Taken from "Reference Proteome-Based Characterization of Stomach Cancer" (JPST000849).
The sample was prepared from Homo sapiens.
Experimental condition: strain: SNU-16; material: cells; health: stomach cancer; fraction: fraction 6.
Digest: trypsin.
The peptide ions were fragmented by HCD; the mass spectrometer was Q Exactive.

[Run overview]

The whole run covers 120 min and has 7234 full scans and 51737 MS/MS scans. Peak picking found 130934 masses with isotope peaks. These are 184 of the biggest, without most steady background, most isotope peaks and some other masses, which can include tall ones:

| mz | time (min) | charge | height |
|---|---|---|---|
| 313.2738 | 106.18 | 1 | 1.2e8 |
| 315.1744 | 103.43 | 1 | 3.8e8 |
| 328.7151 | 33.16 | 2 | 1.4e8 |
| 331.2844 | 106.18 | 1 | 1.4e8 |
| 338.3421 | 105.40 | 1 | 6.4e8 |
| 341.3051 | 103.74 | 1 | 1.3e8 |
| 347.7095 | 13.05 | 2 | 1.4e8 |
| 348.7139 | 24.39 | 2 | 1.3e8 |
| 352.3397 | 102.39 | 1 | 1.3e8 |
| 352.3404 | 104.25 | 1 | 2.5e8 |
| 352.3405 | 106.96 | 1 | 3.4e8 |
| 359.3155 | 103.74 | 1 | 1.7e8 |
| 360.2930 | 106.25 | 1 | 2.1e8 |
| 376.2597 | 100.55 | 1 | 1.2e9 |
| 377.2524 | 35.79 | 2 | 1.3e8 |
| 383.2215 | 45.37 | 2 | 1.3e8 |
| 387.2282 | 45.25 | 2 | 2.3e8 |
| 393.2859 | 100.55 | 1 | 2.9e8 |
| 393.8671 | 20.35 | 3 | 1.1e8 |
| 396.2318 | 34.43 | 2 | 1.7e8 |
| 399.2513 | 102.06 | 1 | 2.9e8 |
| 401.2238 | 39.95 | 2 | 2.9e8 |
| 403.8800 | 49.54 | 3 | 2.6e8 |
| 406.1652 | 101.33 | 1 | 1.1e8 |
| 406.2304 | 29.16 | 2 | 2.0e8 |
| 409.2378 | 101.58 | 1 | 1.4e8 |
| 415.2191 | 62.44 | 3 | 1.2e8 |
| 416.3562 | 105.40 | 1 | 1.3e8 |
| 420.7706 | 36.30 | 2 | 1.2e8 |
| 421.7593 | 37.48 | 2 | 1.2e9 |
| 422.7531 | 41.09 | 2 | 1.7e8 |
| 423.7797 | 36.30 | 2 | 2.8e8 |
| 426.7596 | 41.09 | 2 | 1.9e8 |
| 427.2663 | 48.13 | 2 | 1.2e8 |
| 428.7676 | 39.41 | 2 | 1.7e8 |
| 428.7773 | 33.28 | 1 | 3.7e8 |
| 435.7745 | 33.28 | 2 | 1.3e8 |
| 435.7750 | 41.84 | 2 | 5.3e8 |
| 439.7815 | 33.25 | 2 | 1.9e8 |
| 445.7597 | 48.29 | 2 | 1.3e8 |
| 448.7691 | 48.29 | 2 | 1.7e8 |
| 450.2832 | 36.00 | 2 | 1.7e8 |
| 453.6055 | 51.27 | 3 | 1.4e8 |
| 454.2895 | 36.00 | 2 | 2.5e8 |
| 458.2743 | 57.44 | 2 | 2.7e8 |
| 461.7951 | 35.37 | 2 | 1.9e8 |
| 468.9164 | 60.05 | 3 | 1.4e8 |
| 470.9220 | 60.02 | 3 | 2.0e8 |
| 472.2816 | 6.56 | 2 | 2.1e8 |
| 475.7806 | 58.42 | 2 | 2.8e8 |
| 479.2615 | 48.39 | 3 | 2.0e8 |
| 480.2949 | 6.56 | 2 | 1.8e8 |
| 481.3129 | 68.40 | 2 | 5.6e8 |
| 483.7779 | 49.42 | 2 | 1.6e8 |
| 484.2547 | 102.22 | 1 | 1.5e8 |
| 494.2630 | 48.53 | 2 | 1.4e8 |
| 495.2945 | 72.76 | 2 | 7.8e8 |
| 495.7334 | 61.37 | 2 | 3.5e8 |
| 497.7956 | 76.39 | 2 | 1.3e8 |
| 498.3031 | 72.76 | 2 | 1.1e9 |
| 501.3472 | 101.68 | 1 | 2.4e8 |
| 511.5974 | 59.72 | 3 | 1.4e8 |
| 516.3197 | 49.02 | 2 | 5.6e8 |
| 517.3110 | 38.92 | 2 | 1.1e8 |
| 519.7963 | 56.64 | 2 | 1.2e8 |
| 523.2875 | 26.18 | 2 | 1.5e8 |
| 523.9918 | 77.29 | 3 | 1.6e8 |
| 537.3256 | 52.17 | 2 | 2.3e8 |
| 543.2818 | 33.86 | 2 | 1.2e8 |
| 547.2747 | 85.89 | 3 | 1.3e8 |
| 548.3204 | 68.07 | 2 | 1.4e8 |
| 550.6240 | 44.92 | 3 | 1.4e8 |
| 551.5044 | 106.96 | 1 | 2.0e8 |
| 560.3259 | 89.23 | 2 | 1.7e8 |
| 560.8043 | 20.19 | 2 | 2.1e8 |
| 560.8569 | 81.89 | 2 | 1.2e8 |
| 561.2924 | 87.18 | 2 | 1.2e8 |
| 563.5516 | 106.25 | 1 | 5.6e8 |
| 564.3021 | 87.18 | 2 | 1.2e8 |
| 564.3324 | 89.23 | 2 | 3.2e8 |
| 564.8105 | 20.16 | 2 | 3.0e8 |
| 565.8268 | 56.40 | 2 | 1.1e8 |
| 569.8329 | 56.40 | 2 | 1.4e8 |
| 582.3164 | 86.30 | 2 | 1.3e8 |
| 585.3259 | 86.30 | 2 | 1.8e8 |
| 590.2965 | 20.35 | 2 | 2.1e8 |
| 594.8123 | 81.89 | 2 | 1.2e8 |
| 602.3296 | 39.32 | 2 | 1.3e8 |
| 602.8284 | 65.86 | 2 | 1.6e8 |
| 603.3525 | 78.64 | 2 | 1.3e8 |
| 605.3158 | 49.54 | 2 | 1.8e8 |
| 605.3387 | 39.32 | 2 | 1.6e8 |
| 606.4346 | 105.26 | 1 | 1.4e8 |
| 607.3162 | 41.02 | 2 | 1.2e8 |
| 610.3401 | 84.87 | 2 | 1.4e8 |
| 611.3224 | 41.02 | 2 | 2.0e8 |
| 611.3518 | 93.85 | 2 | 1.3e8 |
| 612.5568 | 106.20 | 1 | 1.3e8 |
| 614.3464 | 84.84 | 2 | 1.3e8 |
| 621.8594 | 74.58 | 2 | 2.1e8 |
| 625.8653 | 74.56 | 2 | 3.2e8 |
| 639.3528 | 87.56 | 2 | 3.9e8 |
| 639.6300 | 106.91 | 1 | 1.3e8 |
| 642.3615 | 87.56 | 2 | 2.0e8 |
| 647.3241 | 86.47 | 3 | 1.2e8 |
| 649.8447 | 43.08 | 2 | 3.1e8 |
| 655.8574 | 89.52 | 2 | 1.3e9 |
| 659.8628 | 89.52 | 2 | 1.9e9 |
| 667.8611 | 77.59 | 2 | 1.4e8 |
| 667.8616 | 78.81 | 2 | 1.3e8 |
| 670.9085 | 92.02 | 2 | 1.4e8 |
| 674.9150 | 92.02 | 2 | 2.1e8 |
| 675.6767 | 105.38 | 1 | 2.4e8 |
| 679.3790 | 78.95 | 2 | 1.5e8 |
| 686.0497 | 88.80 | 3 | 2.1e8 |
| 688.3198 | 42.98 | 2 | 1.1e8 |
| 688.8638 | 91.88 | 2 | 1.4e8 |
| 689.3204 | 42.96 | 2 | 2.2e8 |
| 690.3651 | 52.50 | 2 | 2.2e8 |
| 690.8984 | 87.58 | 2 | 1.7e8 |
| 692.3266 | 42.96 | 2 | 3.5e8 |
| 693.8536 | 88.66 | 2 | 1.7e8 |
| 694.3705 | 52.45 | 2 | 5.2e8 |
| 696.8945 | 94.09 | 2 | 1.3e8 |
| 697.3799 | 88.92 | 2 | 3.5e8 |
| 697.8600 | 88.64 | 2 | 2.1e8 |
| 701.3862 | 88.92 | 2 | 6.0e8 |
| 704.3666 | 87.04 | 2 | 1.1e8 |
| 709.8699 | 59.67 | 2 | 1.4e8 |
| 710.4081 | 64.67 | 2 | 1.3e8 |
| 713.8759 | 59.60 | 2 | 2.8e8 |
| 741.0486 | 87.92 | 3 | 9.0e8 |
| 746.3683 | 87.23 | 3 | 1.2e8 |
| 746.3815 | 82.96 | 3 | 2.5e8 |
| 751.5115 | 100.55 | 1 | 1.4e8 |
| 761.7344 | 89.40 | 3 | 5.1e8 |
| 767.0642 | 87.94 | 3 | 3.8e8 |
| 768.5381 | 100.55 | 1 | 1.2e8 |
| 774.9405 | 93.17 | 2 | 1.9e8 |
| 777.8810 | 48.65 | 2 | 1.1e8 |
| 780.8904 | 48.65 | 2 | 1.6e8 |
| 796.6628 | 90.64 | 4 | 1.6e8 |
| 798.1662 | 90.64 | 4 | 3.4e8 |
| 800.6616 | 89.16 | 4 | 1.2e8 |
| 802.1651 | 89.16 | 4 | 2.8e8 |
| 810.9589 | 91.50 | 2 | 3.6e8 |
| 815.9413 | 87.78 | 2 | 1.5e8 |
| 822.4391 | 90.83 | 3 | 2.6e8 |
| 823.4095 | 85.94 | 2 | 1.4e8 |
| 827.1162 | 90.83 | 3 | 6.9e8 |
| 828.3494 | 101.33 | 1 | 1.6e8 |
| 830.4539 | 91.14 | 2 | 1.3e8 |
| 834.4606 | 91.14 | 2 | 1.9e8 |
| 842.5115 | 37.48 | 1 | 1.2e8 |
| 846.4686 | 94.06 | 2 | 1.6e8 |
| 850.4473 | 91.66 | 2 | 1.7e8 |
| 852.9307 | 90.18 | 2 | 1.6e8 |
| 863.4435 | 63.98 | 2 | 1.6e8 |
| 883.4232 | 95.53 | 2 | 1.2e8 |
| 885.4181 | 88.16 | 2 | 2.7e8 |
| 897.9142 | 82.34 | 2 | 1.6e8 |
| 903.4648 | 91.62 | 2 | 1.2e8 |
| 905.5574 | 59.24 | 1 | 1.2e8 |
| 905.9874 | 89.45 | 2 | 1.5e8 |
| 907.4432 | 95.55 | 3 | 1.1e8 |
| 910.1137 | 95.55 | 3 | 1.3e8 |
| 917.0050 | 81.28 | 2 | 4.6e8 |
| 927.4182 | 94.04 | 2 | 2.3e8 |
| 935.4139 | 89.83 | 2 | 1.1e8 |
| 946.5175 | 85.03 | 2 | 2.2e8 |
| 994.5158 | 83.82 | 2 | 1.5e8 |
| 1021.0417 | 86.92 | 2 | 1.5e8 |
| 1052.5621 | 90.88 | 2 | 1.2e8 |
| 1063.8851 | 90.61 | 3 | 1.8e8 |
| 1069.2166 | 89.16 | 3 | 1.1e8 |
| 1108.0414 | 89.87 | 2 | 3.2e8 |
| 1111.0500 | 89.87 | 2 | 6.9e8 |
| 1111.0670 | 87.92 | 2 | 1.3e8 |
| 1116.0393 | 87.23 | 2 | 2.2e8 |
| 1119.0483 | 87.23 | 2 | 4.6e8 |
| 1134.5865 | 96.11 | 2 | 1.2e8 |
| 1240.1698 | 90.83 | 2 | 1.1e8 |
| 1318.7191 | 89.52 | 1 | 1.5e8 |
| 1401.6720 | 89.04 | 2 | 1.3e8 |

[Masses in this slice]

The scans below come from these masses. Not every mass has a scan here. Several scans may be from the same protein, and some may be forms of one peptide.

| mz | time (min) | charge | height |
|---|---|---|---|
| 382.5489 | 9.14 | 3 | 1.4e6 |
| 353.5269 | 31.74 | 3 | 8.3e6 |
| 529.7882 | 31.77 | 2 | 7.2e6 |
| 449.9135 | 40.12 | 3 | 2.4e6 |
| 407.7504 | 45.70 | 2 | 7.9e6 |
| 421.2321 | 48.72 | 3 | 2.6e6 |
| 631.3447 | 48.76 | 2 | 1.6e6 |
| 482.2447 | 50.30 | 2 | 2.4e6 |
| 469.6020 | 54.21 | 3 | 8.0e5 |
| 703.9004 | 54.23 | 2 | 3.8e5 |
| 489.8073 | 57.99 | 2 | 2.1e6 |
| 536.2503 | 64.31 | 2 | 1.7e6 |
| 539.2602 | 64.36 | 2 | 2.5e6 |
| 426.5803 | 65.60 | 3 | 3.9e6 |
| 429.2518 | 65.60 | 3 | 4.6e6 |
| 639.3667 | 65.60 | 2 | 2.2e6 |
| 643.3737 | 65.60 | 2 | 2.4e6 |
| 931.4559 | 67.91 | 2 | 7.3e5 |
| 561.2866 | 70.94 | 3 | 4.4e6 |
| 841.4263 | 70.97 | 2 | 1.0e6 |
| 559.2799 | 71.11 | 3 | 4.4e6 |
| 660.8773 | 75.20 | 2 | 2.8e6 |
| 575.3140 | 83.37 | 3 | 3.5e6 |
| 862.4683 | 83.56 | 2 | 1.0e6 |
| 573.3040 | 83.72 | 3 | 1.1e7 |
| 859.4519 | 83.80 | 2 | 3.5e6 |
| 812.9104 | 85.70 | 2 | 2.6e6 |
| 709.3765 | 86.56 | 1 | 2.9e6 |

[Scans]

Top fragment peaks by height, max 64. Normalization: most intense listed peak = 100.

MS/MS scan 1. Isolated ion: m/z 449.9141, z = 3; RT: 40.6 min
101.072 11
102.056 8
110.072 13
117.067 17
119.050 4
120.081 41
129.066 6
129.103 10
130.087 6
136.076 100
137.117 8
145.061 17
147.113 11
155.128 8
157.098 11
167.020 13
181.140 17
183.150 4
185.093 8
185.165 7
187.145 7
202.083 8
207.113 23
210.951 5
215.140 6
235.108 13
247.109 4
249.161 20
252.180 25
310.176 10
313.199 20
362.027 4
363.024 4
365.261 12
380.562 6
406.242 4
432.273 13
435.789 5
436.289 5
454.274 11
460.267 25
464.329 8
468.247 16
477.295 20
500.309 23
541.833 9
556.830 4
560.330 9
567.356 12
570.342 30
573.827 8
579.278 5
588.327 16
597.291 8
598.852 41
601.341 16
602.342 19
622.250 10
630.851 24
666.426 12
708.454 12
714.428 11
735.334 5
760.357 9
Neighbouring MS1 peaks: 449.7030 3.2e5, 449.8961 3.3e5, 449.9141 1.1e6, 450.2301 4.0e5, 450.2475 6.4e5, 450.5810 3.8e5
Ion assignments:
| m/z | ion |
|---|---|
| 102.06 | imm(E) |
| 117.07 | a2 |
| 120.08 | imm(F) |
| 145.06 | b2 |
| 181.14 | y1 |
| 202.08 | b3 |
| 252.18 | y2 |
| 365.26 | y3 |
| 435.79 | y7²⁺ |
| 464.33 | y4 |
| 500.31 | y8²⁺ |
| 541.83 | y9-CH4SO²⁺ |
| 570.34 | y10-CH4SO²⁺ |
| 573.83 | y9²⁺ |
| 598.85 | y11-CH4SO²⁺ |
| 602.34 | y10²⁺ |
| 630.85 | y11²⁺ |
| 708.45 | y6 |
Possible identities:
  SGGM[Oxidation]ER[Label:13C(6)]PFVLAR[Label:13C(6)] | 99%

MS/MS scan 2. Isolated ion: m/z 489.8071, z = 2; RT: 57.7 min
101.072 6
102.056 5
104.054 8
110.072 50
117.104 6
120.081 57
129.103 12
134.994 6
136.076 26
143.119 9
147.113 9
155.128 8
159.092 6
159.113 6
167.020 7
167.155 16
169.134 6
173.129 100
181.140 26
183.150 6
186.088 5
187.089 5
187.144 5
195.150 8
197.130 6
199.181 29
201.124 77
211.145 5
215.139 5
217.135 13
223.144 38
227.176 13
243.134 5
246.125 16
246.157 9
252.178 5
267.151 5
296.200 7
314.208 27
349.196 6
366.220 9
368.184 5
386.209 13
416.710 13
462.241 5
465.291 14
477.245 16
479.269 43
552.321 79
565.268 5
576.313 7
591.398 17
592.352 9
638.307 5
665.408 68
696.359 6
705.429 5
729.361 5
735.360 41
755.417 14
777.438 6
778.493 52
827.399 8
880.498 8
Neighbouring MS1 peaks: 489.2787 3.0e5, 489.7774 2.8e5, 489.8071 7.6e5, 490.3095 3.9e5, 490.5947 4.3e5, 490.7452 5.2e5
Ion assignments:
| m/z | ion |
|---|---|
| 173.13 | a2 |
| 181.14 | y1 |
| 186.09 | internal NA |
| 199.18 | internal LL-CO |
| 201.12 | b2 |
| 227.18 | internal LL |
| 252.18 | y2 |
| 296.20 | b3-H2O |
| 314.21 | b3 |
| 349.20 | y3-NH3 |
| 366.22 | y3 |
| 465.29 | y4 |
| 552.32 | y5 |
| 665.41 | y6 |
| 778.49 | y7 |
Possible identities:
  SLLLSVNAR[Label:13C(6)] | 99%

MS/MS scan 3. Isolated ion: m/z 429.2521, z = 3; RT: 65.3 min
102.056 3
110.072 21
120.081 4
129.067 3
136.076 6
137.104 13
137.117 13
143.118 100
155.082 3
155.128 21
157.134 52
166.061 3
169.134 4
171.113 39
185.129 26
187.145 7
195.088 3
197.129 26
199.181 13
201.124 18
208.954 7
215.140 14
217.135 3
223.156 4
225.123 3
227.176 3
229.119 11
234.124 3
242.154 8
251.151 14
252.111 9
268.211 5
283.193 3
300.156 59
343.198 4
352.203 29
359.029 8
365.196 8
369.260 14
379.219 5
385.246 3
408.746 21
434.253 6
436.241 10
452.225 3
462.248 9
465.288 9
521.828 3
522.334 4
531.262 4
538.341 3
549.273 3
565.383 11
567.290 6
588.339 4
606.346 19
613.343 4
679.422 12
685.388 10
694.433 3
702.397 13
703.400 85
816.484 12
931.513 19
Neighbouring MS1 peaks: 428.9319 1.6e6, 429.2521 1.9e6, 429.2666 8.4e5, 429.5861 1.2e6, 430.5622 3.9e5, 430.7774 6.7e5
Ion assignments:
| m/z | ion |
|---|---|
| 110.07 | imm(H) |
| 137.12 | y1-H2O |
| 143.12 | a2 |
| 155.08 | internal PG |
| 155.13 | y1 |
| 157.13 | internal AI-CO |
| 171.11 | b2 |
| 185.13 | internal AI |
| 195.09 | internal GH |
| 201.12 | internal ID-CO |
| 229.12 | internal ID |
| 242.15 | b3 |
| 300.16 | internal AID |
| 343.20 | y7-H2O²⁺ |
| 352.20 | y7²⁺ |
| 365.20 | internal GLGH |
| 379.22 | y3 |
| 408.75 | y8²⁺ |
| 436.24 | y4 |
| 462.25 | internal PGLGH |
| 588.34 | y6-H2O |
| 606.35 | y6 |
| 685.39 | y7-H2O |
| 703.40 | y7 |
| 816.48 | y8 |
| 931.51 | y9 |
Possible identities:
  AVAIDLPGLGHSK[Label:13C(6)15N(2)] | 99%

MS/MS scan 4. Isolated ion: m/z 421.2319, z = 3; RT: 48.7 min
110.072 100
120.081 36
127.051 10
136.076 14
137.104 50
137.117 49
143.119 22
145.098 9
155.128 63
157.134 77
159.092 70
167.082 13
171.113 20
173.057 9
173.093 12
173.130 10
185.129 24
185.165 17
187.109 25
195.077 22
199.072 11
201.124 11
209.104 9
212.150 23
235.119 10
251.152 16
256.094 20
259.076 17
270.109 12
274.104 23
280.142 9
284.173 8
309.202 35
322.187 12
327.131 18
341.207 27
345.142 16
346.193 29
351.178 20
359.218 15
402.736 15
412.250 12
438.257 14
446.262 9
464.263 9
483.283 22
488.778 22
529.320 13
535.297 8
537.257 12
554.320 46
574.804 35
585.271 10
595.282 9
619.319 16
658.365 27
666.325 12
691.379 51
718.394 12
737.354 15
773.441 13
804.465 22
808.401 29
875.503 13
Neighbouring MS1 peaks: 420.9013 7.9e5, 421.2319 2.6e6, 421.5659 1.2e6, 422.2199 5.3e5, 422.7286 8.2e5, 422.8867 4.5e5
Ion assignments:
| m/z | ion |
|---|---|
| 110.07 | imm(H) |
| 137.12 | y1-H2O |
| 143.12 | a2 |
| 145.10 | internal TA-CO |
| 155.13 | y1 |
| 157.13 | internal AL-CO |
| 159.09 | imm(W) |
| 171.11 | b2 |
| 173.06 | internal GD |
| 173.09 | internal TA |
| 185.13 | internal AL |
| 209.10 | internal HA |
| 251.15 | internal LH |
| 256.09 | internal GDT-H2O |
| 274.10 | internal GDT |
| 280.14 | internal HAA |
| 322.19 | internal ALH |
| 341.21 | y2 |
| 345.14 | internal GDTA |
| 346.19 | y6²⁺ |
| 351.18 | internal HAAA |
| 402.74 | y7²⁺ |
| 412.25 | y3 |
| 438.26 | y8²⁺ |
| 483.28 | y4 |
| 488.78 | y9²⁺ |
| 554.32 | y5 |
| 574.80 | y11²⁺ |
| 691.38 | y6 |
| 804.47 | y7 |
| 875.50 | y8 |
Possible identities:
  LGDTALHAAAWK[Label:13C(6)15N(2)] | 99%

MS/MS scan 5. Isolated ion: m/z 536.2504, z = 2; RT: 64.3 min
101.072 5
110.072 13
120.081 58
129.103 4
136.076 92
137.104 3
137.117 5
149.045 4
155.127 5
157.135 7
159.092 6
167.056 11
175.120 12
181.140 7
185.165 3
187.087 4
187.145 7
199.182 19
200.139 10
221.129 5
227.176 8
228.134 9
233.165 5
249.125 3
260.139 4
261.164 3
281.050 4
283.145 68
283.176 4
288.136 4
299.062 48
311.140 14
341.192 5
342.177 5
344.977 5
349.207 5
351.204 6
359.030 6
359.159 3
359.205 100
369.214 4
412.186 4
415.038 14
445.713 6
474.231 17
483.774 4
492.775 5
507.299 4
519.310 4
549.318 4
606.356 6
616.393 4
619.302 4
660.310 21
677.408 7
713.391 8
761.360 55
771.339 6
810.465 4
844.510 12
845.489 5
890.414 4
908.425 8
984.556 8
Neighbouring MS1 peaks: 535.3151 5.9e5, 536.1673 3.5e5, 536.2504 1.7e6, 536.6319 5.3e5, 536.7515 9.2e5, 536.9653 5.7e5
Ion assignments:
| m/z | ion |
|---|---|
| 120.08 | imm(F) |
| 136.08 | imm(Y) |
| 159.09 | imm(W) |
| 175.12 | y1 |
| 221.13 | internal FT-CO |
| 249.13 | internal FT |
| 260.14 | internal TW-CO |
| 283.15 | a2 |
| 288.14 | internal TW |
| 311.14 | b2 |
| 341.19 | y3-H2O |
| 342.18 | y3-NH3 |
| 359.21 | y3 |
| 412.19 | b3 |
| 445.71 | y7-H2O²⁺ |
| 474.23 | y4 |
| 660.31 | y5 |
| 761.36 | y6 |
| 890.41 | y7-H2O |
| 908.43 | y7 |
Possible identities:
  YFTWDPSR | 99%

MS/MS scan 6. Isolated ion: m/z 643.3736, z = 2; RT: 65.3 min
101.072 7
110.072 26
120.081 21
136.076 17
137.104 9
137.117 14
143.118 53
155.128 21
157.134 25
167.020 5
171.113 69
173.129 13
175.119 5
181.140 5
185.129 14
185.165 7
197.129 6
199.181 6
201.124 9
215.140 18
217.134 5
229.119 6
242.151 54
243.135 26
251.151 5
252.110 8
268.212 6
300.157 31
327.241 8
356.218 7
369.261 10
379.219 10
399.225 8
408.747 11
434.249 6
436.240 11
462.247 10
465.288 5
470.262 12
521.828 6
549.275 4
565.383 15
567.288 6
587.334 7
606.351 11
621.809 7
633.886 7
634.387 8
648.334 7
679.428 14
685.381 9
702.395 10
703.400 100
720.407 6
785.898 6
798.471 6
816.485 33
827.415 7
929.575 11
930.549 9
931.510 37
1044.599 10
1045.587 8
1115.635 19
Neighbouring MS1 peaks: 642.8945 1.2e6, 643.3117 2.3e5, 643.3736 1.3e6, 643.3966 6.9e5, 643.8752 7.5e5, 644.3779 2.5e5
Same neutral mass as scan 3, in a different charge state and at about the same time. Shared peaks include that scan's y1, y3, y4, y6, y7, y8, y8²⁺ and y9.
Ion assignments:
| m/z | ion |
|---|---|
| 110.07 | imm(H) |
| 137.12 | y1-H2O |
| 143.12 | a2 |
| 155.13 | y1 |
| 157.13 | internal AI-CO |
| 171.11 | b2 |
| 185.13 | internal AI |
| 201.12 | internal ID-CO |
| 229.12 | internal ID |
| 242.15 | b3 |
| 300.16 | internal AID |
| 379.22 | y3 |
| 399.23 | internal VAID |
| 408.75 | y8²⁺ |
| 436.24 | y4 |
| 462.25 | internal PGLGH |
| 470.26 | b5 |
| 606.35 | y6 |
| 703.40 | y7 |
| 798.47 | y8-H2O |
| 816.49 | y8 |
| 931.51 | y9 |
| 1115.64 | y11 |
Possible identities:
  AVAIDLPGLGHSK[Label:13C(6)15N(2)] | 99%

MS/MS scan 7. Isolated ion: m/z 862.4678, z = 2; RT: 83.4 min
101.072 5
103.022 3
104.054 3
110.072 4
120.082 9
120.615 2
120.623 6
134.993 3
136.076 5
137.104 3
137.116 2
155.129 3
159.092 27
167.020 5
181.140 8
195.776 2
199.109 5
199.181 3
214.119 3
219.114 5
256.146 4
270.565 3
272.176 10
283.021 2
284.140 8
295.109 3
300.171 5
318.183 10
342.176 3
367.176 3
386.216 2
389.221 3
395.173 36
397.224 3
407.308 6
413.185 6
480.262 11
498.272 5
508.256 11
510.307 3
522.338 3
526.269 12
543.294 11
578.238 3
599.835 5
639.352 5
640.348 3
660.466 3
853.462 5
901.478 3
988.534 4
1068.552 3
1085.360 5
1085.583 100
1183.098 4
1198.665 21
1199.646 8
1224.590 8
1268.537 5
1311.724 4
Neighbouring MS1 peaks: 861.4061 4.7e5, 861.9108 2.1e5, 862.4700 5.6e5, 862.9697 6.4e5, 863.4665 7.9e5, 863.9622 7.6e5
Ion assignments:
| m/z | ion |
|---|---|
| 101.07 | imm(Q) |
| 110.07 | imm(H) |
| 159.09 | imm(W) |
| 181.14 | y1 |
| 199.11 | a2 |
| 256.15 | internal PW-CO |
| 272.18 | internal WL-CO |
| 284.14 | internal PW |
| 300.17 | internal WL |
| 395.17 | b3-H2O |
| 397.22 | internal PWL |
| 407.31 | y3 |
| 413.19 | b3 |
| 498.27 | a4 |
| 508.26 | b4-H2O |
| 510.31 | internal PWLL |
| 522.34 | y4 |
| 526.27 | b4 |
| 543.29 | y9²⁺ |
| 599.84 | y10²⁺ |
| 639.35 | b5 |
| 853.46 | precursor-H2O²⁺ |
| 988.53 | y8 |
| 1068.55 | y9-NH3 |
| 1085.58 | y9 |
| 1198.67 | y10 |
Possible identities:
  EPWLLPSQHNDIIR[Label:13C(6)] | 99%

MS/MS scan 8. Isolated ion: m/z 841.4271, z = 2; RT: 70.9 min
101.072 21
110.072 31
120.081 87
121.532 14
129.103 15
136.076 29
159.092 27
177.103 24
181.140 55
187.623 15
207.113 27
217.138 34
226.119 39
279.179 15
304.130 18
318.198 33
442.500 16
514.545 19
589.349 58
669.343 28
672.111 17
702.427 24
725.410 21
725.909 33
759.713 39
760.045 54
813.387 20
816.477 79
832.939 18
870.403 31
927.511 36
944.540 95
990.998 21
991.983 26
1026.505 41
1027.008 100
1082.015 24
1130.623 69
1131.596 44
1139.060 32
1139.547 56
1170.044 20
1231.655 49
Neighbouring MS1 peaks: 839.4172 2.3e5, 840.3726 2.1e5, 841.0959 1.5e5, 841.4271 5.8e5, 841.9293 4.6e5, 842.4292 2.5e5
Ion assignments:
| m/z | ion |
|---|---|
| 101.07 | imm(Q) |
| 110.07 | imm(H) |
| 120.08 | imm(F) |
| 159.09 | imm(W) |
| 181.14 | y1 |
| 207.11 | a2 |
| 304.13 | b3-H2O |
| 318.20 | y2 |
| 589.35 | y5 |
| 702.43 | y6 |
| 816.48 | y7 |
| 927.51 | y8-NH3 |
| 944.54 | y8 |
| 1130.62 | y9 |
| 1231.66 | y10 |
Possible identities:
  FSSETWQNLGTLHR[Label:13C(6)] | 99%

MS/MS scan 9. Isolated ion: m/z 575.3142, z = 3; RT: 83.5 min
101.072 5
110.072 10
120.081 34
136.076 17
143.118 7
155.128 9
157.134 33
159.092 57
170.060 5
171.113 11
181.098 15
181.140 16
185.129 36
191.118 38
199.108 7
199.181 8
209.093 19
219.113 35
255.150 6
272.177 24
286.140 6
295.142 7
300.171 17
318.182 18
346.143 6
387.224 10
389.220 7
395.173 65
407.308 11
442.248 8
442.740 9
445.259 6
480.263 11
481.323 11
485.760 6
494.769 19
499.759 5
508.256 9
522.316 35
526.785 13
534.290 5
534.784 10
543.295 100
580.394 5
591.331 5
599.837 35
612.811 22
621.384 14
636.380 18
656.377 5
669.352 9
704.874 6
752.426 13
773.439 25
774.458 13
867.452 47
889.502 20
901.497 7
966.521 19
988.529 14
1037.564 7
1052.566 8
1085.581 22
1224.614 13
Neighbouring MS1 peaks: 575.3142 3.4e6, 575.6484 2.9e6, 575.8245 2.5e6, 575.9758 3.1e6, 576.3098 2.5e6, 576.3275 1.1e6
The same neutral mass as scan 7, at another charge and at about the same time. Recurring here: that scan's y1, y3, y8, y9, y9²⁺ and y10²⁺.
Ion assignments:
| m/z | ion |
|---|---|
| 101.07 | imm(Q) |
| 110.07 | imm(H) |
| 159.09 | imm(W) |
| 181.14 | y1 |
| 199.11 | a2 |
| 209.09 | b2-H2O |
| 272.18 | internal WL-CO |
| 300.17 | internal WL |
| 387.22 | y6²⁺ |
| 395.17 | b3-H2O |
| 407.31 | y3 |
| 442.25 | y7-H2O²⁺ |
| 442.74 | y7-NH3²⁺ |
| 485.76 | y8-H2O²⁺ |
| 494.77 | y8²⁺ |
| 508.26 | b4-H2O |
| 534.29 | y9-H2O²⁺ |
| 534.78 | y9-NH3²⁺ |
| 543.30 | y9²⁺ |
| 599.84 | y10²⁺ |
| 636.38 | y5 |
| 656.38 | y11²⁺ |
| 773.44 | y6 |
| 901.50 | y7 |
| 988.53 | y8 |
| 1085.58 | y9 |
Possible identities:
  EPWLLPSQHNDIIR[Label:13C(6)] | 99%

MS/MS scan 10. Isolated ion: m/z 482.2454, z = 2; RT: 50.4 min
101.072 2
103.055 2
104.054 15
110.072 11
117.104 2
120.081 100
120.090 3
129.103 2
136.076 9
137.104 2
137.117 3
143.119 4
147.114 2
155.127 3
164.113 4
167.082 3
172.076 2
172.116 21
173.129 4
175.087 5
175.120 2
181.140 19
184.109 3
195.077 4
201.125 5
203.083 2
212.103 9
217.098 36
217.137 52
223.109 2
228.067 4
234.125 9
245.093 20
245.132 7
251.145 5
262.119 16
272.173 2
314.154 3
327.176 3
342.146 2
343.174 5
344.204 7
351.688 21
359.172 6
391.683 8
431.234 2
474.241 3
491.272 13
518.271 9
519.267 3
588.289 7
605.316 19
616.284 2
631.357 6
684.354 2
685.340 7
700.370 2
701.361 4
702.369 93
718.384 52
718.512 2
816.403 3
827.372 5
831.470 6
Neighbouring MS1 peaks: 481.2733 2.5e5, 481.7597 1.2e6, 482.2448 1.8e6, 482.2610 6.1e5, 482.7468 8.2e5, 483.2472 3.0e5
Ion assignments:
| m/z | ion |
|---|---|
| 120.08 | imm(F) |
| 136.08 | imm(Y) |
| 164.11 | y1-NH3 |
| 181.14 | y1 |
| 184.11 | internal NP-CO |
| 212.10 | internal NP |
| 234.13 | a2 |
| 245.09 | b2-NH3 |
| 262.12 | b2 |
| 327.18 | y2-NH3 |
| 342.15 | b3-NH3 |
| 343.17 | y5-NH3²⁺ |
| 344.20 | y2 |
| 351.69 | y5²⁺ |
| 359.17 | b3 |
| 474.24 | y3-NH3 |
| 491.27 | y3 |
| 588.29 | y4-NH3 |
| 605.32 | y4 |
| 685.34 | y5-NH3 |
| 702.37 | y5 |
Possible identities:
  FNPNFYR[Label:13C(6)] | 99%

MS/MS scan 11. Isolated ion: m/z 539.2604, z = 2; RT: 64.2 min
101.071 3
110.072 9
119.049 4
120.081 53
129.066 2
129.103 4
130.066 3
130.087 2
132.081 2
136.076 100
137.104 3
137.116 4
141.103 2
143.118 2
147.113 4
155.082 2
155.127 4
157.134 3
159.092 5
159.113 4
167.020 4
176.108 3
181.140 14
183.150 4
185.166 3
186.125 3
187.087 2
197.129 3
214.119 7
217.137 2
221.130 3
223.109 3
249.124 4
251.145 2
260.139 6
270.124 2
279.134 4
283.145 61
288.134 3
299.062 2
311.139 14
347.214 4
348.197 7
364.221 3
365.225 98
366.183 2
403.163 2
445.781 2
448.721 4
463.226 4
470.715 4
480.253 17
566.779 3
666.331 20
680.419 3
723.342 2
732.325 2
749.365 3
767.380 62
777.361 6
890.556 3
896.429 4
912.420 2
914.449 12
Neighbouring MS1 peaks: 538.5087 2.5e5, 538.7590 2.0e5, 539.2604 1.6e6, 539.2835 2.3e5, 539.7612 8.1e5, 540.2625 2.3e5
Compared with scan 5, this peptide measures about 6.02 Da heavier. Recurring here: that scan's b2. Moved by the same mass: that scan's y1 to 181.14, y3 to 365.23, y4 to 480.25, y5 to 666.33, y6 to 767.38.
Ion assignments:
| m/z | ion |
|---|---|
| 120.08 | imm(F) |
| 136.08 | imm(Y) |
| 159.09 | imm(W) |
| 181.14 | y1 |
| 221.13 | internal FT-CO |
| 249.12 | internal FT |
| 251.15 | y2-NH3 |
| 260.14 | internal TW-CO |
| 270.12 | internal TW-H2O |
| 283.15 | a2 |
| 288.13 | internal TW |
| 311.14 | b2 |
| 347.21 | y3-H2O |
| 348.20 | y3-NH3 |
| 365.23 | y3 |
| 403.16 | internal TWD |
| 448.72 | y7-H2O²⁺ |
| 463.23 | y4-NH3 |
| 480.25 | y4 |
| 666.33 | y5 |
| 749.37 | y6-H2O |
| 767.38 | y6 |
| 914.45 | y7 |
Possible identities:
  YFTWDPSR[Label:13C(6)] | 99%

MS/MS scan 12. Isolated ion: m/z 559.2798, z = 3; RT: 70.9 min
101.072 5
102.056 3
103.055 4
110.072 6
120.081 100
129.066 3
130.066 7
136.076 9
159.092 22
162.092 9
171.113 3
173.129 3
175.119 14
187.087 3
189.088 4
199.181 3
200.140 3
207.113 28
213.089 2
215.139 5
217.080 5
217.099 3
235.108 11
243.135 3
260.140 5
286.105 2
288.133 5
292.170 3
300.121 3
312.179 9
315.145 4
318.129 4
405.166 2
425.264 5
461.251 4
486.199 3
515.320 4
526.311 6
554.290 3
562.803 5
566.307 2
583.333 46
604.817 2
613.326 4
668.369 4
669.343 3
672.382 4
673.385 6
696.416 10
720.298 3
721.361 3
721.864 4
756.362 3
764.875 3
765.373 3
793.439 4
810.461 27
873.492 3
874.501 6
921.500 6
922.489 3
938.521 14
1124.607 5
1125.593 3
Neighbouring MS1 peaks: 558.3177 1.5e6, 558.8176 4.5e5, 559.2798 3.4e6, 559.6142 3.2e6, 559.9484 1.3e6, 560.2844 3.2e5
Relative to scan 8, the neutral mass is about 6.02 Da lighter. Shifted by that mass: scan 8's y1 to 175.12, y2 to 312.18, y5 to 583.33, y6 to 696.42, y7 to 810.46.
Ion assignments:
| m/z | ion |
|---|---|
| 101.07 | imm(Q) |
| 102.06 | imm(E) |
| 110.07 | imm(H) |
| 120.08 | imm(F) |
| 159.09 | imm(W) |
| 171.11 | internal LG |
| 175.12 | y1 |
| 189.09 | internal SE-CO |
| 207.11 | a2 |
| 215.14 | internal TL |
| 217.08 | internal SE |
| 217.10 | b2-H2O |
| 235.11 | b2 |
| 260.14 | internal TW-CO |
| 288.13 | internal TW |
| 292.17 | y5²⁺ |
| 300.12 | internal SET-H2O |
| 312.18 | y2 |
| 315.15 | internal WQ |
| 318.13 | internal SET |
| 405.17 | internal SSET |
| 425.26 | y3 |
| 461.25 | y8-NH3²⁺ |
| 526.31 | y4 |
| 554.29 | y9-NH3²⁺ |
| 562.80 | y9²⁺ |
| 566.31 | y5-NH3 |
| 583.33 | y5 |
| 604.82 | y10-NH3²⁺ |
| 613.33 | y10²⁺ |
| 696.42 | y6 |
| 720.30 | b6-H2O |
| 721.36 | y12²⁺ |
| 721.86 | y12²⁺ isotope |
| 756.36 | y13-NH3²⁺ |
| 764.88 | y13²⁺ |
| 765.37 | y13²⁺ isotope |
| 793.44 | y7-NH3 |
| 810.46 | y7 |
| 921.50 | y8-NH3 |
| 938.52 | y8 |
| 1124.61 | y9 |
Possible identities:
  FSSETWQNLGTLHR | 99%

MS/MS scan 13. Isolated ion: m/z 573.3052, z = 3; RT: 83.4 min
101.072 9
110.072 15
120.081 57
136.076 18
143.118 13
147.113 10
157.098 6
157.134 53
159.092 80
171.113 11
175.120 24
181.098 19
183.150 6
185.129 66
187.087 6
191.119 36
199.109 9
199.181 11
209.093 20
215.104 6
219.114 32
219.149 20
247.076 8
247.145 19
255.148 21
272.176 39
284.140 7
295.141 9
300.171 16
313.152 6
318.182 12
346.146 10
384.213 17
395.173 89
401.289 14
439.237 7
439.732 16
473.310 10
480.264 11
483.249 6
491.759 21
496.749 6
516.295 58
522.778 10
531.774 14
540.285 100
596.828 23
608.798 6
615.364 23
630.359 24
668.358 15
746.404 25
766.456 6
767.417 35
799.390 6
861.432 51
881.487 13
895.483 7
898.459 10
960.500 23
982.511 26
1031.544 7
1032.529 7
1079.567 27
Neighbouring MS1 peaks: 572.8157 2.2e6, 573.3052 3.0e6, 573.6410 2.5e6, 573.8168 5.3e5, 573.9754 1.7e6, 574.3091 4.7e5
Compared with scan 9, this peptide measures about 6.03 Da lighter. Shifted by that mass, divided by the ion's charge: scan 9's y3 to 401.29, y5 to 630.36, y6 to 767.42, y6²⁺ to 384.21, y7 to 895.48.
Ion assignments:
| m/z | ion |
|---|---|
| 101.07 | imm(Q) |
| 110.07 | imm(H) |
| 159.09 | imm(W) |
| 175.12 | y1 |
| 199.11 | a2 |
| 209.09 | b2-H2O |
| 272.18 | internal WL-CO |
| 284.14 | internal PW |
| 295.14 | internal PSQ-H2O |
| 300.17 | internal WL |
| 313.15 | internal PSQ |
| 384.21 | y6²⁺ |
| 395.17 | b3-H2O |
| 401.29 | y3 |
| 439.24 | y7-H2O²⁺ |
| 439.73 | y7-NH3²⁺ |
| 483.25 | y8-NH3²⁺ |
| 491.76 | y8²⁺ |
| 531.77 | y9-NH3²⁺ |
| 540.29 | y9²⁺ |
| 596.83 | y10²⁺ |
| 630.36 | y5 |
| 746.40 | y12²⁺ |
| 767.42 | y6 |
| 895.48 | y7 |
| 982.51 | y8 |
| 1079.57 | y9 |
Possible identities:
  EPWLLPSQHNDIIR | 99%

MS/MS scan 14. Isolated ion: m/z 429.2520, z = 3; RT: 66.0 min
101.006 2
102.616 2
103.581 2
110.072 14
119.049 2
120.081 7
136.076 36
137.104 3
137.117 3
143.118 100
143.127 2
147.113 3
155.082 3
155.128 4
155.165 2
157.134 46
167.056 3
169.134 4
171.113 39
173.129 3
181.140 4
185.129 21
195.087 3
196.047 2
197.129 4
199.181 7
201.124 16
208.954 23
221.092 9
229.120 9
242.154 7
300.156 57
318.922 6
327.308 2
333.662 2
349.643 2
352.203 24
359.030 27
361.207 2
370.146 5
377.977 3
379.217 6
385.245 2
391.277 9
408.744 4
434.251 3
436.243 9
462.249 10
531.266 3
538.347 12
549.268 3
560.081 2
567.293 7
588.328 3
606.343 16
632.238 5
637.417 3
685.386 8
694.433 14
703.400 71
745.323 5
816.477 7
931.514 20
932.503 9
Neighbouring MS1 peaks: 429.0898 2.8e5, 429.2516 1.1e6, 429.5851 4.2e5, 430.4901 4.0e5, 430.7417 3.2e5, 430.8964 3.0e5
Same precursor as scan 3. Recurring here: that scan's y3, y4, y6, y7, y7²⁺, y8, y8²⁺ and y9.
Ion assignments:
| m/z | ion |
|---|---|
| 110.07 | imm(H) |
| 137.12 | y1-H2O |
| 143.12 | a2 |
| 155.08 | internal PG |
| 155.13 | y1 |
| 157.13 | internal AI-CO |
| 171.11 | b2 |
| 185.13 | internal AI |
| 195.09 | internal GH |
| 201.12 | internal ID-CO |
| 229.12 | internal ID |
| 242.15 | b3 |
| 300.16 | internal AID |
| 352.20 | y7²⁺ |
| 361.21 | y3-H2O |
| 379.22 | y3 |
| 408.74 | y8²⁺ |
| 436.24 | y4 |
| 462.25 | internal PGLGH |
| 588.33 | y6-H2O |
| 606.34 | y6 |
| 685.39 | y7-H2O |
| 703.40 | y7 |
| 816.48 | y8 |
| 931.51 | y9 |
Possible identities:
  AVAIDLPGLGHSK[Label:13C(6)15N(2)] | 99%

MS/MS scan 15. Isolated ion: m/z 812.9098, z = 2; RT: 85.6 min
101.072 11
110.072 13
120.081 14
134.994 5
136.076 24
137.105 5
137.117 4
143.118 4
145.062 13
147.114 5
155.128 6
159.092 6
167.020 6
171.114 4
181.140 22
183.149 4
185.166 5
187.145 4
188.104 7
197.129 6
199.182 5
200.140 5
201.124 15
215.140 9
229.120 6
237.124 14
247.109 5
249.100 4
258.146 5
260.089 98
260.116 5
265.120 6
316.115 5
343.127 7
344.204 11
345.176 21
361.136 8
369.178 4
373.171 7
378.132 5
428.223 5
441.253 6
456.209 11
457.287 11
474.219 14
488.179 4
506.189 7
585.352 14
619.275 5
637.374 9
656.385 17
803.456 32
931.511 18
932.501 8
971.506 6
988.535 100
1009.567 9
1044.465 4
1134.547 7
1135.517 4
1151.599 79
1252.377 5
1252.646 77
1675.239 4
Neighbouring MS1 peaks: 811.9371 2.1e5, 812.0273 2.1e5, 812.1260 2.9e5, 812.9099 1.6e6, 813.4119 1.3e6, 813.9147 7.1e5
Ion assignments:
| m/z | ion |
|---|---|
| 101.07 | imm(Q) |
| 120.08 | imm(F) |
| 136.08 | imm(Y) |
| 145.06 | b2 |
| 181.14 | y1 |
| 187.15 | internal IT-CO |
| 197.13 | internal IT-H2O |
| 201.12 | internal DI-CO |
| 215.14 | internal IT |
| 229.12 | internal DI |
| 237.12 | internal TY-CO |
| 247.11 | internal TY-H2O |
| 260.09 | b3 |
| 265.12 | internal TY |
| 344.20 | y2 |
| 345.18 | a4 |
| 373.17 | b4 |
| 456.21 | b5-H2O |
| 457.29 | y3 |
| 474.22 | b5 |
| 585.35 | y4 |
| 619.28 | b6-H2O |
| 656.39 | y5 |
| 803.46 | y6 |
| 931.51 | y7 |
| 971.51 | y8-NH3 |
| 988.54 | y8 |
| 1151.60 | y9 |
| 1252.65 | y10 |
Possible identities:
  SGDITYGQFAQLYR[Label:13C(6)] | 99%

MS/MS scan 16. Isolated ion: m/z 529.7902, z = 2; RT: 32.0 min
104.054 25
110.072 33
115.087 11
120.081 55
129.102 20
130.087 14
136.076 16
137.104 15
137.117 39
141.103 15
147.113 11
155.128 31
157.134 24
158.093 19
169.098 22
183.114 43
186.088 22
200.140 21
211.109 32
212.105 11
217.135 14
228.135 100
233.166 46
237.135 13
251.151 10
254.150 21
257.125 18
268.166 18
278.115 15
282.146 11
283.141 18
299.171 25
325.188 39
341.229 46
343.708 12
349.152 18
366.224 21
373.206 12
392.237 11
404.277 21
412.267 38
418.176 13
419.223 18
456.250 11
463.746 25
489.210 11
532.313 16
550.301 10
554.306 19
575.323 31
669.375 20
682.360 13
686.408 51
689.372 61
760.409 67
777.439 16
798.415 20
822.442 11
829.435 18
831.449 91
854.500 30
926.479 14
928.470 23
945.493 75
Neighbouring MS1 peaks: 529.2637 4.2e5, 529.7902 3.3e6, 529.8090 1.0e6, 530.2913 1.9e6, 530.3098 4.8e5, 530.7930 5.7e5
Ion assignments:
| m/z | ion |
|---|---|
| 136.08 | imm(Y) |
| 137.12 | y1-H2O |
| 155.13 | y1 |
| 158.09 | internal NA-CO |
| 186.09 | internal NA |
| 200.14 | a2 |
| 211.11 | b2-NH3 |
| 228.14 | b2 |
| 257.13 | internal NAA |
| 278.12 | internal NY |
| 282.15 | b3-NH3 |
| 299.17 | b3 |
| 341.23 | y3 |
| 349.15 | internal ANY |
| 412.27 | y4 |
| 689.37 | y6 |
| 760.41 | y7 |
| 831.45 | y8 |
| 928.47 | y9-NH3 |
| 945.49 | y9 |
Possible identities:
  INAANYASVK[Label:13C(6)15N(2)] | 99%

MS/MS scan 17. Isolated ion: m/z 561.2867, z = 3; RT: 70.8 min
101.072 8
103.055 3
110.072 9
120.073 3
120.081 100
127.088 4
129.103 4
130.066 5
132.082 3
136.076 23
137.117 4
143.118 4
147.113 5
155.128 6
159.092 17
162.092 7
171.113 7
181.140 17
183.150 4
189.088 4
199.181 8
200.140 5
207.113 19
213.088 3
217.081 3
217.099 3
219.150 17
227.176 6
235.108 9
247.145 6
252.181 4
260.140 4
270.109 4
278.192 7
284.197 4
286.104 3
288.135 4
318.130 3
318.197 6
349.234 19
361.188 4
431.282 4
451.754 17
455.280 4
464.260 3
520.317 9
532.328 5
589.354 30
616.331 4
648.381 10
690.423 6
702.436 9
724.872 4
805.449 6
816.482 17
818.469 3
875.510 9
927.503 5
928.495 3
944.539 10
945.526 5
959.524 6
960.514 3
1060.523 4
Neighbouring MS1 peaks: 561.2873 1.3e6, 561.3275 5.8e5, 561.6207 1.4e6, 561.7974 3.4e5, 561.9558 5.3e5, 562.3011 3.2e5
The same neutral mass as scan 8, at another charge and at about the same time. The peaks in common include scan 8's y1, y2, y5, y6, y7 and y8.
Ion assignments:
| m/z | ion |
|---|---|
| 101.07 | imm(Q) |
| 110.07 | imm(H) |
| 120.08 | imm(F) |
| 143.12 | internal LG-CO |
| 159.09 | imm(W) |
| 171.11 | internal LG |
| 181.14 | y1 |
| 189.09 | internal SE-CO |
| 207.11 | a2 |
| 217.08 | internal SE |
| 217.10 | b2-H2O |
| 235.11 | b2 |
| 260.14 | internal TW-CO |
| 288.14 | internal TW |
| 318.13 | internal SET |
| 318.20 | y2 |
| 431.28 | y3 |
| 464.26 | y8-NH3²⁺ |
| 532.33 | y4 |
| 589.35 | y5 |
| 616.33 | y10²⁺ |
| 702.44 | y6 |
| 816.48 | y7 |
| 927.50 | y8-NH3 |
| 944.54 | y8 |
Possible identities:
  FSSETWQNLGTLHR[Label:13C(6)] | 99%

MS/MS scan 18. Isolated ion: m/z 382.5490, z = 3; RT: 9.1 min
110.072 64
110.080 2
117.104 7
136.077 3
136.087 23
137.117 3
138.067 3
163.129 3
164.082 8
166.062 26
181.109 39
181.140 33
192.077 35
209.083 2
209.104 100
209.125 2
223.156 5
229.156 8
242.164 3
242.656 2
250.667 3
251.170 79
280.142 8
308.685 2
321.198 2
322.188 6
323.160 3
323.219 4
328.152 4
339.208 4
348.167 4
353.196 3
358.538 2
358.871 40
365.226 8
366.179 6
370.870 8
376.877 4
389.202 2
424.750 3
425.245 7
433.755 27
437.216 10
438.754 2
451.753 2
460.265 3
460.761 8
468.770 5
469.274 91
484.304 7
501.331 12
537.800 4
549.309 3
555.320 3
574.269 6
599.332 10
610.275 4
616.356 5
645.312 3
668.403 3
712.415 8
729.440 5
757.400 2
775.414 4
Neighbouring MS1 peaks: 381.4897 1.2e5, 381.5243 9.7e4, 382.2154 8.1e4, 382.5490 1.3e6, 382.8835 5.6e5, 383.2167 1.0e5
Ion assignments:
| m/z | ion |
|---|---|
| 110.07 | imm(H) |
| 163.13 | y1-H2O |
| 181.11 | a2 |
| 181.14 | y1 |
| 209.10 | b2 |
| 242.16 | y4-H2O²⁺ |
| 242.66 | y4-NH3²⁺ |
| 251.17 | y4²⁺ |
| 280.14 | b3 |
| 308.69 | y5²⁺ |
| 321.20 | internal TGR[Label:13C(6)] |
| 322.19 | internal AHL |
| 323.16 | b6²⁺ |
| 358.87 | y9³⁺ |
| 365.23 | y6²⁺ |
| 366.18 | internal HLD |
| 376.88 | precursor-NH3³⁺ |
| 424.75 | y7-H2O²⁺ |
| 425.25 | y7-NH3²⁺ |
| 433.76 | y7²⁺ |
| 437.22 | internal AHLD |
| 460.27 | y8-H2O²⁺ |
| 460.76 | y8-NH3²⁺ |
| 469.27 | y8²⁺ |
| 484.30 | y4-NH3 |
| 501.33 | y4 |
| 537.80 | y9²⁺ |
| 599.33 | y5-NH3 |
| 616.36 | y5 |
| 645.31 | b6 |
| 712.42 | y6-NH3 |
| 729.44 | y6 |
Possible identities:
  AHAHLDTGR[Label:13C(6)]R[Label:13C(6)] | 99%

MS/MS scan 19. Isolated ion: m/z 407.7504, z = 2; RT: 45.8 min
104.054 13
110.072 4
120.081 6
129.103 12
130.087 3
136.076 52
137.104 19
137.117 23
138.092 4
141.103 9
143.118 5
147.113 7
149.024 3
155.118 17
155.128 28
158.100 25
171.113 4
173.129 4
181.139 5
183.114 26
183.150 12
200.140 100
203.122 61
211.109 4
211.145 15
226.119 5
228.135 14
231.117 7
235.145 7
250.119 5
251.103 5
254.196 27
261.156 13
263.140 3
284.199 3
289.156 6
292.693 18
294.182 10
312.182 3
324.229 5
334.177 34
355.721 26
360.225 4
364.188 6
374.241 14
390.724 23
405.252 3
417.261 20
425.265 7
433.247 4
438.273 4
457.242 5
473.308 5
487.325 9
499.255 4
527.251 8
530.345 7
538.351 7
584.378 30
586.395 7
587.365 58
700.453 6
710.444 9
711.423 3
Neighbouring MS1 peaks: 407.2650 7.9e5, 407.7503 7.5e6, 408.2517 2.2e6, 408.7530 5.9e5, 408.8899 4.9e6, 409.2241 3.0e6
Ion assignments:
| m/z | ion |
|---|---|
| 136.08 | imm(Y) |
| 137.12 | y1-H2O |
| 155.13 | y1 |
| 200.14 | a2 |
| 211.11 | b2-NH3 |
| 228.14 | b2 |
| 254.20 | y2 |
| 284.20 | internal LGL |
| 334.18 | internal GLY |
| 417.26 | y3 |
| 433.25 | internal GLYV |
| 530.35 | y4 |
| 587.37 | y5 |
| 700.45 | y6 |
Possible identities:
  NLGLYVK[Label:13C(6)15N(2)] | 99%

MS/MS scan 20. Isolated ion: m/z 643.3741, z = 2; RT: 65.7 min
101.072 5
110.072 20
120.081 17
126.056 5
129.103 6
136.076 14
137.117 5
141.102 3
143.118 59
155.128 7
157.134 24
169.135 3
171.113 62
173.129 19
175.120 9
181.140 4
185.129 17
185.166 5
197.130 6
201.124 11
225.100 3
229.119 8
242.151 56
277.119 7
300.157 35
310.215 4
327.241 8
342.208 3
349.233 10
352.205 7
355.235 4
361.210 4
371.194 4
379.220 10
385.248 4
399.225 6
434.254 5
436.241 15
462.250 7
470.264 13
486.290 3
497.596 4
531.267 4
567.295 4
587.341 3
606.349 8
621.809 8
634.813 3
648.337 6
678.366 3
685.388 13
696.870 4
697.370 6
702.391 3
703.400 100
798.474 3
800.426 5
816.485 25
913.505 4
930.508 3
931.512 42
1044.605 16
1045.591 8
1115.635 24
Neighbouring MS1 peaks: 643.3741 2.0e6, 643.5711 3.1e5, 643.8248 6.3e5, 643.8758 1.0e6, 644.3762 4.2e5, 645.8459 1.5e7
Same neutral mass as scan 14, in a different charge state and at about the same time. Shared peaks include scan 14's y1, y3, y4, y6, y7, y7²⁺, y8 and y9.
Ion assignments:
| m/z | ion |
|---|---|
| 110.07 | imm(H) |
| 137.12 | y1-H2O |
| 143.12 | a2 |
| 155.13 | y1 |
| 157.13 | internal AI-CO |
| 171.11 | b2 |
| 185.13 | internal AI |
| 201.12 | internal ID-CO |
| 225.10 | internal HS |
| 229.12 | internal ID |
| 242.15 | b3 |
| 300.16 | internal AID |
| 327.24 | a4 |
| 352.21 | y7²⁺ |
| 355.24 | b4 |
| 361.21 | y3-H2O |
| 379.22 | y3 |
| 399.23 | internal VAID |
| 436.24 | y4 |
| 462.25 | internal PGLGH |
| 470.26 | b5 |
| 606.35 | y6 |
| 685.39 | y7-H2O |
| 703.40 | y7 |
| 798.47 | y8-H2O |
| 816.49 | y8 |
| 913.51 | y9-H2O |
| 931.51 | y9 |
| 1044.61 | y10 |
| 1115.64 | y11 |
Possible identities:
  AVAIDLPGLGHSK[Label:13C(6)15N(2)] | 99%

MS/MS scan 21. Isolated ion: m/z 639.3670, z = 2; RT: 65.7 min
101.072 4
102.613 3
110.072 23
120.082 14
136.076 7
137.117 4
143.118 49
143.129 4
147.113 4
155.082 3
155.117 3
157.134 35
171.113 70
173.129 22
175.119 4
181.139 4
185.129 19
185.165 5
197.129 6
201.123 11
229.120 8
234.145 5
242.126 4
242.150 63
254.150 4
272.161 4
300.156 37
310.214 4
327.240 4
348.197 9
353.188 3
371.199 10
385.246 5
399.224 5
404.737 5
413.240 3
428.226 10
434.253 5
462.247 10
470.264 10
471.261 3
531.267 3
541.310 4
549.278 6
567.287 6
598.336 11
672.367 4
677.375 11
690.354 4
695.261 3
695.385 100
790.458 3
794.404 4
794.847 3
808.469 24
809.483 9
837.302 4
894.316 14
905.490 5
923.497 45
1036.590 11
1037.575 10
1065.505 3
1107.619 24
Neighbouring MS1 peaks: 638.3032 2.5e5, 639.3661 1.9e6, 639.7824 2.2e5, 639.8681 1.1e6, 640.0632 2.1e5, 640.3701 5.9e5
Against scan 6, the neutral mass is about 8.01 Da lighter. Recurring here: that scan's b2, b3 and b5. Shifted by that mass: scan 6's y1 to 147.11, y4 to 428.23, y6 to 598.34, y7 to 695.39, y8 to 808.47.
Ion assignments:
| m/z | ion |
|---|---|
| 110.07 | imm(H) |
| 143.12 | a2 |
| 147.11 | y1 |
| 155.08 | internal PG |
| 157.13 | internal AI-CO |
| 171.11 | b2 |
| 185.13 | internal AI |
| 201.12 | internal ID-CO |
| 229.12 | internal ID |
| 234.15 | y2 |
| 242.15 | b3 |
| 300.16 | internal AID |
| 348.20 | y7²⁺ |
| 399.22 | internal VAID |
| 404.74 | y8²⁺ |
| 413.24 | internal AIDL |
| 428.23 | y4 |
| 462.25 | y9²⁺ |
| 470.26 | b5 |
| 541.31 | y5 |
| 549.28 | internal PGLGHS |
| 598.34 | y6 |
| 677.38 | y7-H2O |
| 695.39 | y7 |
| 790.46 | y8-H2O |
| 808.47 | y8 |
| 905.49 | y9-H2O |
| 923.50 | y9 |
| 1036.59 | y10 |
| 1107.62 | y11 |
Possible identities:
  AVAIDLPGLGHSK | 99%

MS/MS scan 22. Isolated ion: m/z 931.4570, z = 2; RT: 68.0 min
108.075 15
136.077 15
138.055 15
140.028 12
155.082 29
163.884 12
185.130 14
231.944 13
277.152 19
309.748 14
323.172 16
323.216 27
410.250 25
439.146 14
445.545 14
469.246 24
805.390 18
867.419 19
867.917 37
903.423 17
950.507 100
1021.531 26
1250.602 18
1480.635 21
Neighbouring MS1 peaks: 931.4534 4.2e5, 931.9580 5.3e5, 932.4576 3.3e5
Ion assignments:
| m/z | ion |
|---|---|
| 136.08 | imm(Y) |
| 277.15 | b2 |
| 469.25 | y5 |
| 950.51 | y10 |
| 1021.53 | y11 |
| 1250.60 | y13 |
Possible identities:
  IYSFTDNAPSPSIGGSSR[Label:13C(6)] | 90%

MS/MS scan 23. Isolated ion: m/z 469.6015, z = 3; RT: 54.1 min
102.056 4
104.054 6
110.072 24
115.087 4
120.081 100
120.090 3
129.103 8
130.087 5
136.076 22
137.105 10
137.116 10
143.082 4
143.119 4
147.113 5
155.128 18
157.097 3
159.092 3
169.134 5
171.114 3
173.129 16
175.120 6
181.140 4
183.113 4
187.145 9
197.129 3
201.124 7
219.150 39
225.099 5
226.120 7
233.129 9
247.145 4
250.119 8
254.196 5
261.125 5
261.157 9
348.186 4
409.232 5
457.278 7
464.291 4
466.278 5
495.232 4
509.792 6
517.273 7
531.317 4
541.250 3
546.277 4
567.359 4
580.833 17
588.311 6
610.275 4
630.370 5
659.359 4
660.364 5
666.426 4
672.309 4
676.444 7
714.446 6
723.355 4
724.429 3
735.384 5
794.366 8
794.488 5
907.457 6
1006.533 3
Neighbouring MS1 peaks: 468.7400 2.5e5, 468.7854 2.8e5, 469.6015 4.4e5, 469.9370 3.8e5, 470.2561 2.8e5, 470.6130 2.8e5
Ion assignments:
| m/z | ion |
|---|---|
| 102.06 | imm(E) |
| 110.07 | imm(H) |
| 115.09 | internal AA-CO |
| 120.08 | imm(F) |
| 137.12 | y1-H2O |
| 143.08 | internal AA |
| 143.12 | internal VA-CO |
| 155.13 | y1 |
| 171.11 | internal VA |
| 219.15 | a2 |
| 225.10 | internal SH |
| 247.15 | b2 |
| 254.20 | y2 |
| 457.28 | y8-H2O²⁺ |
| 466.28 | y8²⁺ |
| 509.79 | y9²⁺ |
| 567.36 | y5 |
| 580.83 | y11²⁺ |
| 630.37 | y12²⁺ |
| 666.43 | y6 |
| 723.36 | b7-H2O |
| 794.49 | y7 |
Possible identities:
  FVAASHQVAELVK[Label:13C(6)15N(2)] | 99%

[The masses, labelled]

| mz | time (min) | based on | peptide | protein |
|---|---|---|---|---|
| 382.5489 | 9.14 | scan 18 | AHAHLDTGR[Label:13C(6)]R[Label:13C(6)] | GANAB |
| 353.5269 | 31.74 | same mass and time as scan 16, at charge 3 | INAANYASVK[Label:13C(6)15N(2)] | ABHD14B |
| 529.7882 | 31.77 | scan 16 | INAANYASVK[Label:13C(6)15N(2)] | ABHD14B |
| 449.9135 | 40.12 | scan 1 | SGGM[Oxidation]ER[Label:13C(6)]PFVLAR[Label:13C(6)] | GANAB |
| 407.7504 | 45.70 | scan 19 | NLGLYVK[Label:13C(6)15N(2)] | GANAB |
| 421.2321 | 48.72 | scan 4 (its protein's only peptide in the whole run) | LGDTALHAAAWK[Label:13C(6)15N(2)] | OSTF1 (rests on one peptide) |
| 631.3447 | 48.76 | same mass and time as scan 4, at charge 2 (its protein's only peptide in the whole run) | LGDTALHAAAWK[Label:13C(6)15N(2)] | OSTF1 (rests on one peptide) |
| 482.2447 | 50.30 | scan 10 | FNPNFYR[Label:13C(6)] | UBE2Z |
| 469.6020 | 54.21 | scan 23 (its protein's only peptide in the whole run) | FVAASHQVAELVK[Label:13C(6)15N(2)] | DHX57 (rests on one peptide) |
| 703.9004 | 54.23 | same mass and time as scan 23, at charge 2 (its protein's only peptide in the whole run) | FVAASHQVAELVK[Label:13C(6)15N(2)] | DHX57 (rests on one peptide) |
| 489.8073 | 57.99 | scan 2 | SLLLSVNAR[Label:13C(6)] | GANAB |
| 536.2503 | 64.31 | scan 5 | YFTWDPSR | GANAB |
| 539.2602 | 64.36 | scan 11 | YFTWDPSR[Label:13C(6)] | GANAB |
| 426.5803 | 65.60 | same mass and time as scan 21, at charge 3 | AVAIDLPGLGHSK | ABHD14B |
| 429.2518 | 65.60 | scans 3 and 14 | AVAIDLPGLGHSK[Label:13C(6)15N(2)] | ABHD14B |
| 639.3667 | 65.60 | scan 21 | AVAIDLPGLGHSK | ABHD14B |
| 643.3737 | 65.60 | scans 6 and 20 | AVAIDLPGLGHSK[Label:13C(6)15N(2)] | ABHD14B |
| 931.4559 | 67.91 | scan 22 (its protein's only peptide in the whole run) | IYSFTDNAPSPSIGGSSR[Label:13C(6)] | ZNF609 (rests on one peptide) |
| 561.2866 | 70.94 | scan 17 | FSSETWQNLGTLHR[Label:13C(6)] | ABHD14B |
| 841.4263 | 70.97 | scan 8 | FSSETWQNLGTLHR[Label:13C(6)] | ABHD14B |
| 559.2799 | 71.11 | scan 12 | FSSETWQNLGTLHR | ABHD14B |
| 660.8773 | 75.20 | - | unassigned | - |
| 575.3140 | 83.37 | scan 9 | EPWLLPSQHNDIIR[Label:13C(6)] | GANAB |
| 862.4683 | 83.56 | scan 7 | EPWLLPSQHNDIIR[Label:13C(6)] | GANAB |
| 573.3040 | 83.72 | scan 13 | EPWLLPSQHNDIIR | GANAB |
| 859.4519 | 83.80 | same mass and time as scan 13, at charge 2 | EPWLLPSQHNDIIR | GANAB |
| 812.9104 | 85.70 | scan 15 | SGDITYGQFAQLYR[Label:13C(6)] | PLCG1 |
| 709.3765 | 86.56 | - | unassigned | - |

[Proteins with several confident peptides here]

- Scans 1, 2, 5, 7, 9, 11, 13, 18 and 19: 6 peptides of Neutral alpha-glucosidase AB (GANAB, Q14697). These scans cover residues 165-173, 438-445, 485-491, 591-602 and 675-698 of its 944 residues.
- Scans 3, 6, 8, 12, 14, 16, 17, 20 and 21: 3 peptides of Putative protein-lysine deacylase ABHD14B (ABHD14B, Q96IU4). These scans cover residues 43-56, 64-76 and 142-151 of its 210 residues.